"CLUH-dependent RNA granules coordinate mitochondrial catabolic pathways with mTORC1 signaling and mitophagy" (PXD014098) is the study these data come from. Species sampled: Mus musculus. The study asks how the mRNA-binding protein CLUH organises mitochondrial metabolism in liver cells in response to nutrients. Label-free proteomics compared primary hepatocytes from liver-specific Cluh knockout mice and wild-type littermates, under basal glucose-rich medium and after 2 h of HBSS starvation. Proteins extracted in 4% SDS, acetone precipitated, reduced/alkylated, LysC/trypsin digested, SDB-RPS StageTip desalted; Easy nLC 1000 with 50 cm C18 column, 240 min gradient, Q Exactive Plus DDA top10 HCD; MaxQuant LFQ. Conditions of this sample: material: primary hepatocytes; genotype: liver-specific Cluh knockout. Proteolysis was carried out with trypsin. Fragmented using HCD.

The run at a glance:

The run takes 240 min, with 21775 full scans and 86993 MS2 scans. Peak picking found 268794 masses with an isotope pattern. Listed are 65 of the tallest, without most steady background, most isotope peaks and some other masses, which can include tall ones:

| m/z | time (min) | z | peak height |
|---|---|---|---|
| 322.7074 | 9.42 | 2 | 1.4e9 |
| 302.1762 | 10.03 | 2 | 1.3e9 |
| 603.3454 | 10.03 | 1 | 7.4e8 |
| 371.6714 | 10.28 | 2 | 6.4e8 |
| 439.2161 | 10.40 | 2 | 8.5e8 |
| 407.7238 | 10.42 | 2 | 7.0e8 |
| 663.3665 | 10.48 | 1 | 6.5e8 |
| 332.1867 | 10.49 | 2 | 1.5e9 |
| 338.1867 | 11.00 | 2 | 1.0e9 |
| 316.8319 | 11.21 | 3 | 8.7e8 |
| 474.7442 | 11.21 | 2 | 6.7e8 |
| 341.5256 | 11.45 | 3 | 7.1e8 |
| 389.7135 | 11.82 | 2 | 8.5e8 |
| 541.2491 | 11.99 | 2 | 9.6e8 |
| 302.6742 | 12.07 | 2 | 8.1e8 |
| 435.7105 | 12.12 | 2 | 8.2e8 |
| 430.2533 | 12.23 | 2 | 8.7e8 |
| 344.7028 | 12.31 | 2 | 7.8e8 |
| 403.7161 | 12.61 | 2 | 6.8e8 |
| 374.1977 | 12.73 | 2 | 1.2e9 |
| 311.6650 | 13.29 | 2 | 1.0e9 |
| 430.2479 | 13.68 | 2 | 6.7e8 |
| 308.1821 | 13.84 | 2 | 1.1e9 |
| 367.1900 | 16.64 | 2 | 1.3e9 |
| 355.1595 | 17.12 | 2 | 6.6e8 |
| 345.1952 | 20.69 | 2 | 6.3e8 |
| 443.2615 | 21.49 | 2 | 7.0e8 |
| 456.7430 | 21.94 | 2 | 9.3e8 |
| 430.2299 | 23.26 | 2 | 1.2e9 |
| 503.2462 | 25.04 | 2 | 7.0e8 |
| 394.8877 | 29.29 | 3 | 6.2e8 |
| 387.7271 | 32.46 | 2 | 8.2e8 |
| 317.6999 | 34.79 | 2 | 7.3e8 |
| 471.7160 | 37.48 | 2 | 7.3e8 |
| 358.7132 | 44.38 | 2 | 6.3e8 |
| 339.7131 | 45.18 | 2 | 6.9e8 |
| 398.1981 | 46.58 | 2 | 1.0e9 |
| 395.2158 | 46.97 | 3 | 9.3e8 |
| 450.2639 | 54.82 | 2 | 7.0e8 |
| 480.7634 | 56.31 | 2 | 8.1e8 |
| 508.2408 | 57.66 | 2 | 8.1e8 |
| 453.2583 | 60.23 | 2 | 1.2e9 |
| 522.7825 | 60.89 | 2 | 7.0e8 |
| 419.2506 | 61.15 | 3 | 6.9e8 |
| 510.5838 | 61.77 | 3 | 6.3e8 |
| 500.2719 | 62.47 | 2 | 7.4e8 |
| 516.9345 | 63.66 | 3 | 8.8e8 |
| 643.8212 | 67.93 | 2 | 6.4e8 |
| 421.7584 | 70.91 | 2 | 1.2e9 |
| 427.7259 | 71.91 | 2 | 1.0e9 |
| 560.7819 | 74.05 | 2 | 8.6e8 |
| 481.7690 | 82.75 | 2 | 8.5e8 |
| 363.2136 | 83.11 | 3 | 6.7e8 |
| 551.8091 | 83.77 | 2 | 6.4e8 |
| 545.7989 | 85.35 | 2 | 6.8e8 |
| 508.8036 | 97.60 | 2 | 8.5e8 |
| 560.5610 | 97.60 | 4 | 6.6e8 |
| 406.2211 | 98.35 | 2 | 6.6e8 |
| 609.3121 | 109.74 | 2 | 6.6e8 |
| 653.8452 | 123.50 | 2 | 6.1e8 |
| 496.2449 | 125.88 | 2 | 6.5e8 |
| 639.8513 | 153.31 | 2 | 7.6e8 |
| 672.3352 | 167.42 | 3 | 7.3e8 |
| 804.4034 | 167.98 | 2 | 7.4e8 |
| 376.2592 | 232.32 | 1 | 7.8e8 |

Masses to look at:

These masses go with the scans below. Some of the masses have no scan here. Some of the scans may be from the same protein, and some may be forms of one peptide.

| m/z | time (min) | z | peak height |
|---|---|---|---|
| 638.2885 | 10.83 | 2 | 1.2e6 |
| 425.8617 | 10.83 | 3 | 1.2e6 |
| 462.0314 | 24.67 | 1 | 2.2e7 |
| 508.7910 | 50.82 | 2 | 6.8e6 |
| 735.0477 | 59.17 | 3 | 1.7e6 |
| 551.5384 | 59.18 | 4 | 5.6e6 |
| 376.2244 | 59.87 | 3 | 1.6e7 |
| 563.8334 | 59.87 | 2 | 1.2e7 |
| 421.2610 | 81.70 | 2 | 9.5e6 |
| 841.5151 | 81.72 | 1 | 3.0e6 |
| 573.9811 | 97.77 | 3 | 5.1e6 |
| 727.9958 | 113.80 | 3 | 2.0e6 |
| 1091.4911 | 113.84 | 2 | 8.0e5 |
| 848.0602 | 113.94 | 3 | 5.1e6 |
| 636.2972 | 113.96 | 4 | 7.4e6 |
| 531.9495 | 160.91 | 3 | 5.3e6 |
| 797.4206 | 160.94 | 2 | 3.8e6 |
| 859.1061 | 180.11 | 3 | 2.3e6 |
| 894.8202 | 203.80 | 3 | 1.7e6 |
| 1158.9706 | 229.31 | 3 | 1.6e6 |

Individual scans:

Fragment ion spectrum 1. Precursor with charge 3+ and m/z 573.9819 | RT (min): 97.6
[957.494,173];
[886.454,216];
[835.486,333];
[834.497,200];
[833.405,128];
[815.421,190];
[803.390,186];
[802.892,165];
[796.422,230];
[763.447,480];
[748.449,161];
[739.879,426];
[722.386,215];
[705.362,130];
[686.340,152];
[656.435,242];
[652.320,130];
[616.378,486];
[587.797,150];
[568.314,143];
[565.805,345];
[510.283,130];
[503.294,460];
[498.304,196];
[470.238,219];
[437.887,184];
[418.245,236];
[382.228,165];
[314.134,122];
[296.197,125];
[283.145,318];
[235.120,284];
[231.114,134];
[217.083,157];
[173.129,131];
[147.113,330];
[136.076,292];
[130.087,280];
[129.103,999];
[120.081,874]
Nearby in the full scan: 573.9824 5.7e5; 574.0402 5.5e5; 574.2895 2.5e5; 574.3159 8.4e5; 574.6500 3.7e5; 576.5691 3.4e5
Peak assignments:
129.103 y1-H2O
120.081 imm(F)
616.378 y5
763.447 y6
503.294 y4
739.879 y13++
147.113 y1
130.087 y1-NH3
796.422 y14++
470.238 b9-H2O++
886.454 b8
815.421 b7
957.494 b9
382.228 y6++
217.083 internal SE
568.314 p-NH3+++
Top candidate: KISEIEDAAFLAREK
Match probability: 99%

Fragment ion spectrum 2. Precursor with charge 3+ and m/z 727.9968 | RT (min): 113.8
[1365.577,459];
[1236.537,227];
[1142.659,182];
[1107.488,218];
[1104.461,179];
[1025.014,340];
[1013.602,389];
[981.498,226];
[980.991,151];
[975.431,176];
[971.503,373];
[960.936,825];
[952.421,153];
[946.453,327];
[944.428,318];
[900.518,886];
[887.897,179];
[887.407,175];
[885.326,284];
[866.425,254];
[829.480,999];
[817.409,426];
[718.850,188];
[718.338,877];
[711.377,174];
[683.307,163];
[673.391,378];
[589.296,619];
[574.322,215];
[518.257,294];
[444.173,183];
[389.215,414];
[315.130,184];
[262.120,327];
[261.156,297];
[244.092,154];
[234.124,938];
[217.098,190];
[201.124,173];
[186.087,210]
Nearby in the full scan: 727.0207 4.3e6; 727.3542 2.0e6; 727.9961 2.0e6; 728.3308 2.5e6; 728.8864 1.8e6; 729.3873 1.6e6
Peak assignments:
234.124 a2
718.338 y7
960.936 y16++
589.296 y6
1365.577 b10
817.409 y8
389.215 y4
262.120 b2
946.453 y9
944.428 b7
261.156 y2
518.257 y5
1236.537 b9
1107.488 b8
887.407 y15++
952.421 b16-H2O++
Top candidate: NFFTRYDYEEVEAEGANK
Match probability: 99%
Probable second peptide in the scan: ANEELAGVVAEVQK, charge 2, m/z 728.89; its peaks: b2 186.087, b3 315.130, b4 444.173, y5 574.322, y6 673.391, y8 829.480, y9 900.518, y10 1013.602

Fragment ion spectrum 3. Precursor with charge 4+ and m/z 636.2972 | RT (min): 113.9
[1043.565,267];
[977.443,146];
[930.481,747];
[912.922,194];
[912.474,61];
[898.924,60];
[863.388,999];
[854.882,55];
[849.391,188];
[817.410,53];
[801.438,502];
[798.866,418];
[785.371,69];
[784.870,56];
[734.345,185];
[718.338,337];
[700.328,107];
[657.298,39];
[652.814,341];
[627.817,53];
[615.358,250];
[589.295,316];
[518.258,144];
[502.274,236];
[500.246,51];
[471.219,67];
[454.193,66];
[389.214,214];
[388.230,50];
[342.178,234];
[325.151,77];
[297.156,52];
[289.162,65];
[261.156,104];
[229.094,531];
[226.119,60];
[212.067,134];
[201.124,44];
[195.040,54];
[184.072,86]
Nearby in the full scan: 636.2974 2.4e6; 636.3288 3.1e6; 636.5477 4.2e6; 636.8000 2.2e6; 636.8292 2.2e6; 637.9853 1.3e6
Against scan 2, this peptide measures about 360.19 Da heavier. Shared peaks include scan 2's y2, y4, y5, y6, y7 and y8.
Peak assignments:
863.388 b13++
798.866 b12++
652.814 b10++
718.338 y7
589.295 y6
389.214 y4
912.922 b14++
734.345 b11++
977.443 b15++
518.258 y5
700.328 y7-H2O
261.156 y2
854.882 b13-NH3++
817.410 y8
500.246 y5-H2O
Top candidate: FGRNFFTRYDYEEVEAEGANK
Match probability: 90%
Probable second peptide in the scan: NNIEWLNVNR, charge 2, m/z 636.33; its peaks: b2 229.094, y2 289.162, b3 342.178, y3 388.230, b4 471.219, y4 502.274, y5 615.358, b5 657.298, y6 801.438, y7 930.481, y8 1043.565

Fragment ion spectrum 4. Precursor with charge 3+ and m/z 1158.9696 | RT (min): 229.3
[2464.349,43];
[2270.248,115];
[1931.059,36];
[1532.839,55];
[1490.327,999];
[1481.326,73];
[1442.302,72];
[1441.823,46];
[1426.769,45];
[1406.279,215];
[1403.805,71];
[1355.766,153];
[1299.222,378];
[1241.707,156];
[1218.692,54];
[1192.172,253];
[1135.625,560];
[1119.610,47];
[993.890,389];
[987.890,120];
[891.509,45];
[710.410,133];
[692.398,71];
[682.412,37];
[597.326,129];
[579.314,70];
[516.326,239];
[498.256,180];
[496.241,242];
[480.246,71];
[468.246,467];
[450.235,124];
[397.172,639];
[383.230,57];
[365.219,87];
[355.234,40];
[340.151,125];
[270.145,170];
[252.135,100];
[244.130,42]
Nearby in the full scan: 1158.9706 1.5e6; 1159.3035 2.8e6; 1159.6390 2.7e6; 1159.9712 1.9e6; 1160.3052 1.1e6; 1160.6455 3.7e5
Peak assignments:
1490.327 y28++
397.172 b4
1135.625 y21++
468.246 a5
1299.222 y24++
1192.172 y22++
496.241 b5
516.326 y5
1406.279 y26++
498.256 internal PATID
270.145 internal PAT
1241.707 y23++
1355.766 y25++
597.326 internal PATIDV
340.151 b3
2270.248 y21
252.135 internal PAT-H2O
1481.326 y28-H2O++
1403.805 y13
383.230 internal PATI
1532.839 y14
1218.692 y11
1119.610 y10
1441.823 y27++
891.509 y8
2464.349 y23-H2O
1931.059 y18
Top candidate: [Gln->pyro-Glu]-QLDGVPATIDVLPEIVEAVEGKVEVFLDGGVRK
Match probability: 99%

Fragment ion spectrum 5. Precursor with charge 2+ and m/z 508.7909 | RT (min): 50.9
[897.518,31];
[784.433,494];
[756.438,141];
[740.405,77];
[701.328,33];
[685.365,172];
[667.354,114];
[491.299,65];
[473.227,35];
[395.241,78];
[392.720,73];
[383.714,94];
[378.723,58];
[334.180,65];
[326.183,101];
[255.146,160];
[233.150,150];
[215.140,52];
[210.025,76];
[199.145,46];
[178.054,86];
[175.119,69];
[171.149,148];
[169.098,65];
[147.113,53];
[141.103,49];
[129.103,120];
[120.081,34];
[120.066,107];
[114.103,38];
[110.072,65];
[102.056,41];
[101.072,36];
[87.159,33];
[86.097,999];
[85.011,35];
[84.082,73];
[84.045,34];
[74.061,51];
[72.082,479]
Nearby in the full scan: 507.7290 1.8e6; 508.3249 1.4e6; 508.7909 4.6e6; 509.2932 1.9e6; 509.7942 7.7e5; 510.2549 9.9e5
Peak assignments:
86.097 imm(L/I)
784.433 b8
72.082 imm(V)
685.365 b7
233.150 y2
756.438 a8
667.354 b7-H2O
120.066 y1
383.714 b8-H2O++
392.720 b8++
169.098 internal AP
334.180 b7-H2O++
215.140 y2-H2O
74.061 a1
141.103 internal AP-CO
102.056 y1-H2O
897.518 b9
Top candidate: TGRTAPTVIT
Match probability: 90%

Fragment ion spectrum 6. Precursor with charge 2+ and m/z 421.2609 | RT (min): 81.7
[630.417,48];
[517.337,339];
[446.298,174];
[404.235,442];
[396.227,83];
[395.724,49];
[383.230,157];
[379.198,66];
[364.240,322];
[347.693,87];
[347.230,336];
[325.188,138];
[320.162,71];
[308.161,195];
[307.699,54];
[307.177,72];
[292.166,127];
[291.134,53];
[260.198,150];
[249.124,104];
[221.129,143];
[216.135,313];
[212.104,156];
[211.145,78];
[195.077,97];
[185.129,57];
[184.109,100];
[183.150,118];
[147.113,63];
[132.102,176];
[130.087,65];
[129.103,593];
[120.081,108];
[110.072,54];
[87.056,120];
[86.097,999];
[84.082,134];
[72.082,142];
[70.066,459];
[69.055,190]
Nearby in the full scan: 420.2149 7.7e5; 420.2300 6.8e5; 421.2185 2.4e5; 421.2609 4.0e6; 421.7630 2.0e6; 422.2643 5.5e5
Peak assignments:
86.097 imm(L/I)
70.066 imm(P)
517.337 y5
347.230 y3
364.240 y7++
216.135 internal SK
308.161 b3-NH3
132.102 y1
446.298 y4
212.104 b2
260.198 y2
72.082 imm(V)
325.188 b3
84.082 imm(K-NH3)
87.056 a1
183.150 internal PL-CO
184.109 a2
195.077 b2-NH3
396.227 b4
211.145 internal PL
307.177 b3-H2O
379.198 b4-NH3
185.129 internal LA
630.417 y6
Top candidate: NPLAVSKI
Match probability: 99%

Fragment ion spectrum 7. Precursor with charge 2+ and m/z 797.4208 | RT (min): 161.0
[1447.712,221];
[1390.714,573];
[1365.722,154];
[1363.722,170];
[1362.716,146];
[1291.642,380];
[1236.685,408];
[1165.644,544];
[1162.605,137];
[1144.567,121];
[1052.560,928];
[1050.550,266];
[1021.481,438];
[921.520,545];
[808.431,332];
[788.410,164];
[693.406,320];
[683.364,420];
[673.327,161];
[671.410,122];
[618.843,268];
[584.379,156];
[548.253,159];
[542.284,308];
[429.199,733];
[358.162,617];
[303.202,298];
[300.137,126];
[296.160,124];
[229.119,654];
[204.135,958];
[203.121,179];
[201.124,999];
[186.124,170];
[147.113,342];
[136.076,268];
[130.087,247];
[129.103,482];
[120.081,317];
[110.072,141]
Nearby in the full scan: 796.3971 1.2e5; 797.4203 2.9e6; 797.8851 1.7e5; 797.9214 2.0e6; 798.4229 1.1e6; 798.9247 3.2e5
Peak assignments:
201.124 a2
204.135 y2
1052.560 y9
429.199 b4
229.119 b2
358.162 b3
1390.714 b12
921.520 y8
1165.644 y10
129.103 y1-H2O
683.364 y12++
1236.685 y11
1291.642 b11
147.113 y1
808.431 y7
693.406 y6
120.081 imm(F)
542.284 b5
303.202 y3
618.843 y11++
130.087 y1-NH3
186.124 y2-H2O
1363.722 a12 M+1
788.410 p-H2O++
673.327 b6
1365.722 y12
1362.716 a12
1144.567 b10
Top candidate: DLEALMLDRSFVGK
Match probability: 99%

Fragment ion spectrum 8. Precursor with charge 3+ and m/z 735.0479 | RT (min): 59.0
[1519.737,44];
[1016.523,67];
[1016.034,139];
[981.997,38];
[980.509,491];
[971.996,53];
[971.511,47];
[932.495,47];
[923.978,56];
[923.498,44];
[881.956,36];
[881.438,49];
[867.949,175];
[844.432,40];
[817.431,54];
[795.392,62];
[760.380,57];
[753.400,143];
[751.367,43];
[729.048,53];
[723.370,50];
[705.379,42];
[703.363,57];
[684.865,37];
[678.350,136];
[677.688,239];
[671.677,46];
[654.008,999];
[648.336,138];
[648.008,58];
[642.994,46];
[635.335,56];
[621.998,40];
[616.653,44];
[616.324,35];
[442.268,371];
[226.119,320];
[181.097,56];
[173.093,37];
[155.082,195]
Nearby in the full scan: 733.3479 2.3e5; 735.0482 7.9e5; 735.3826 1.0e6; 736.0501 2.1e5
Peak assignments:
654.008 y17+++
980.509 y17++
442.268 y4
226.119 b3-H2O
677.688 y18+++
155.082 b2-H2O
867.949 y15++
753.400 y13++
1016.034 y18++
703.363 b13++
635.335 y11++
817.431 y14++
729.048 p-H2O+++
971.996 y17-NH3++
881.438 b16++
971.511 y17-H2O++
684.865 y12++
173.093 b2
Top candidate: ATAPQTQHVSPMRQVEPPTK
Match probability: 90%

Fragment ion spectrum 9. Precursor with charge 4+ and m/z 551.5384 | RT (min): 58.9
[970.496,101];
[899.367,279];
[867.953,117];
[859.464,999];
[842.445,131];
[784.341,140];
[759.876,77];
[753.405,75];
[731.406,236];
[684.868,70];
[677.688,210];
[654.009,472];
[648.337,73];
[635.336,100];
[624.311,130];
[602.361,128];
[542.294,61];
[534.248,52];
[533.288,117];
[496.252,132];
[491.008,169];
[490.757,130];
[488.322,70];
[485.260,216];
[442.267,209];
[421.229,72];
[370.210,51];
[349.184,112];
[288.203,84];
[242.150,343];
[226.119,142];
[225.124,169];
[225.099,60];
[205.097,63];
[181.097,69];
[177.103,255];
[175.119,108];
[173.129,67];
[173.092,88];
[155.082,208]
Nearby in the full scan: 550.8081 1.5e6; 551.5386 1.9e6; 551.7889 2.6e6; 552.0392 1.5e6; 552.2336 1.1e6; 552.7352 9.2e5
The same neutral mass as scan 8, at another charge and at about the same time. The peaks in common include scan 8's b2, y4, y11++, y12++, y13++, y15++, y17+++ and y18+++.
Peak assignments:
654.009 y17+++
677.688 y18+++
442.267 y4
155.082 b2-H2O
491.008 y17++++ M+1
226.119 b3-H2O
490.757 y17++++
867.953 y15++
635.336 y11++
173.092 b2
753.405 y13++
684.868 y12++
Top candidate: ATAPQTQHVSPMRQVEPPTK
Match probability: 90%
Probable second peptide in the scan: GFDC[Carbamidomethyl]QFSSR, charge 2, m/z 552.23; its peaks: y1 175.119, b2 205.097, y3 349.184, y4 496.252, y5 624.311, y6 784.341, y7 899.367

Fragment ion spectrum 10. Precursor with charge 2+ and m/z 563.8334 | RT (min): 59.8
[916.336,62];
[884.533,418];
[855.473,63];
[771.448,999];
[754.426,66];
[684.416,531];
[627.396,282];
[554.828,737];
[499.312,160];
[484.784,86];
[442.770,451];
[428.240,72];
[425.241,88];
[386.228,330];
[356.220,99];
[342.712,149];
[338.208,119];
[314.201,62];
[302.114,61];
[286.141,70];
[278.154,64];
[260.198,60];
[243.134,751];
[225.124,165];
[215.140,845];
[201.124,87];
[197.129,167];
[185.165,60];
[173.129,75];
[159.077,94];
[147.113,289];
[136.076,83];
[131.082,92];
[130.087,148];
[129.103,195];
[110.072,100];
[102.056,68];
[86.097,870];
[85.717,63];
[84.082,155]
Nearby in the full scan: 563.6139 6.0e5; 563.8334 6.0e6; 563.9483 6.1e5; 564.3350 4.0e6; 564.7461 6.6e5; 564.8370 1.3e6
Peak assignments:
771.448 y7
86.097 imm(L/I)
215.140 a2
243.134 b2
554.828 p-H2O++
684.416 y6
442.770 y8++
884.533 y8
386.228 y7++
147.113 y1
627.396 y5
129.103 y1-H2O
225.124 b2-H2O
499.312 y9++
84.082 imm(K-NH3)
342.712 y6++
130.087 y1-NH3
338.208 b3-H2O
356.220 b3
425.241 b4-H2O
201.124 internal LS
173.129 internal LS-CO
102.056 a1
754.426 y7-NH3
314.201 y5++
260.198 y2
Top candidate: ELLSGPNRLK
Match probability: 99%

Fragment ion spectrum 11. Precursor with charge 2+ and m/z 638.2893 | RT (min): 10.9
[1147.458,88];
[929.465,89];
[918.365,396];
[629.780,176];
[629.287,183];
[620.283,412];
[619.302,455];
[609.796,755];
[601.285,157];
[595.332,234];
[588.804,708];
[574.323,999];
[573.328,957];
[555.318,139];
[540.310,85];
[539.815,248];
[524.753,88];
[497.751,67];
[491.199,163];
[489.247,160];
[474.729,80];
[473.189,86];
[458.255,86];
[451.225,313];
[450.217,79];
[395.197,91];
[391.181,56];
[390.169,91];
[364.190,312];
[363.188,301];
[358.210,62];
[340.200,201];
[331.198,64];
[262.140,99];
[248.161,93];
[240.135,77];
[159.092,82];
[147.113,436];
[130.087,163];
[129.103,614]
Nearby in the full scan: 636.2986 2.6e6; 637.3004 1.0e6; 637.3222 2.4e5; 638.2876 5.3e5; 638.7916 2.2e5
Peak assignments:
129.103 y1-H2O
147.113 y1
918.365 y8
340.200 b4-H2O
629.287 p-H2O++
629.780 p-NH3++
130.087 y1-NH3
262.140 y2
1147.458 y11
240.135 b3-NH3
358.210 b4
391.181 y3
Top candidate: KGATPAEDDEDK
Match probability: 90%

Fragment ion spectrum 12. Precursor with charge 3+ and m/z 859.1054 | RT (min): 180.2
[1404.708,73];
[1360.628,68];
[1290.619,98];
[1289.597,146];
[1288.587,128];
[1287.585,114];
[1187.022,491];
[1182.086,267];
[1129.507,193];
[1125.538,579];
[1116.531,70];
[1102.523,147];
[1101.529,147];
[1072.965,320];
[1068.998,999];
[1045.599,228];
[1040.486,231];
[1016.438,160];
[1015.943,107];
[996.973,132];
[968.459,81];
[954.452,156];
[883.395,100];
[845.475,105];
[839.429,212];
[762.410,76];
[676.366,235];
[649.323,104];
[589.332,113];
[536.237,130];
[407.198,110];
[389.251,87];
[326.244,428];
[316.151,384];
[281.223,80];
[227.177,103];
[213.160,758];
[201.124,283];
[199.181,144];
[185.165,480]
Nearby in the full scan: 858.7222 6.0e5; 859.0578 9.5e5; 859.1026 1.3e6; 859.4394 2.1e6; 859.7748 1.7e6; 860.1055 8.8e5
Peak assignments: no ion series assigned
Top candidate: unassigned

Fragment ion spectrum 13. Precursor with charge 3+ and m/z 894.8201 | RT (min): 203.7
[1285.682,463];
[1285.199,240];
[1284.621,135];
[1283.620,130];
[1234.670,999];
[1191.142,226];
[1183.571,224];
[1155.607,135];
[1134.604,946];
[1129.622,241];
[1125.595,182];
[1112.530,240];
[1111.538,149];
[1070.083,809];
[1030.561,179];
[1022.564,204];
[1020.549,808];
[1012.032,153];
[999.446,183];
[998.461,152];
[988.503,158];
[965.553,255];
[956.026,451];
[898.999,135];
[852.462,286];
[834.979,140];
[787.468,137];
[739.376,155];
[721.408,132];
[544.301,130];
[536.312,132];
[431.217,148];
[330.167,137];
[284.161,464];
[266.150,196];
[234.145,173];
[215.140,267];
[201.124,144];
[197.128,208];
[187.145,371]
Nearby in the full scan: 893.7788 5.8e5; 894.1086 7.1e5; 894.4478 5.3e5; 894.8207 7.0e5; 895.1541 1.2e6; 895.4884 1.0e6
Peak assignments:
1234.670 y22++
1134.604 y20++
1070.083 y19++
1020.549 y18++
284.161 b3-H2O
956.026 y17++
187.145 a2
215.140 b2
1129.622 y10
1285.199 y23++
1191.142 y21++
197.128 b2-H2O
1125.595 y20-H2O++
1030.561 y9
234.145 y2
1012.032 y18-NH3++
1111.538 b10-NH3
431.217 internal TSLE
201.124 y4-NH3++
834.979 y15++
787.468 y7
330.167 internal SLE
898.999 y16++
721.408 y13++
544.301 b5
Top candidate: ITSLEVENQNLRGVVQDLQQAISK
Match probability: 99%

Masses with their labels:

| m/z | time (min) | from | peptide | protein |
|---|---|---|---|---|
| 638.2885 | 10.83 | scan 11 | KGATPAEDDEDK | Eef1d |
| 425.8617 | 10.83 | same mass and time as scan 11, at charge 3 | KGATPAEDDEDK | Eef1d |
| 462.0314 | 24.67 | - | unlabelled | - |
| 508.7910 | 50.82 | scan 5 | TGRTAPTVIT | Pgm1 |
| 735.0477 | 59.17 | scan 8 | ATAPQTQHVSPMRQVEPPTK | Eef1d |
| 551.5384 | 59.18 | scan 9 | ATAPQTQHVSPMRQVEPPTK | Eef1d |
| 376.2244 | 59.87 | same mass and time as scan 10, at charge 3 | ELLSGPNRLK | Pgm1 |
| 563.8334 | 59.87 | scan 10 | ELLSGPNRLK | Pgm1 |
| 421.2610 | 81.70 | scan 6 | NPLAVSKI | Hao1 |
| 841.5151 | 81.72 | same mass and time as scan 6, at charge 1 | NPLAVSKI | Hao1 |
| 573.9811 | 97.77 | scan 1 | KISEIEDAAFLAREK | Erlin2 |
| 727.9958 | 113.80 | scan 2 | NFFTRYDYEEVEAEGANK | Pgm1 |
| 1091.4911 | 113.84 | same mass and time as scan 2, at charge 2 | NFFTRYDYEEVEAEGANK | Pgm1 |
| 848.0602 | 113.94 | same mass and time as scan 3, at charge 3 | FGRNFFTRYDYEEVEAEGANK | Pgm1 |
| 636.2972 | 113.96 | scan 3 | FGRNFFTRYDYEEVEAEGANK | Pgm1 |
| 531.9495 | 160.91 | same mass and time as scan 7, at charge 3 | DLEALMLDRSFVGK | Pgm1 |
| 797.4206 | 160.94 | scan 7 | DLEALMLDRSFVGK | Pgm1 |
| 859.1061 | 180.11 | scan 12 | unlabelled | - |
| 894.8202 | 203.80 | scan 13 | ITSLEVENQNLRGVVQDLQQAISK | Eef1d |
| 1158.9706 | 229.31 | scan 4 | [Gln->pyro-Glu]-QLDGVPATIDVLPEIVEAVEGKVEVFLDGGVRK | Hao1 |

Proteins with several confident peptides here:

- Scans 2, 3, 5, 7 and 10: 5 peptides of Phosphoglucomutase-1 (Pgm1, Q9D0F9). These scans cover residues 210-219, 420-440, 444-457 and 553-562 of its 562 residues.
- Scans 4 and 6: 2 peptides of 2-Hydroxyacid oxidase 1 (Hao1, Q9WU19). These scans cover residues 264-296 and 363-370 of its 370 residues.
- Scans 8, 9, 11 and 13: 3 peptides of Elongation factor 1-delta (Eef1d, P57776). These scans cover residues 84-107 and 124-155 of its 281 residues.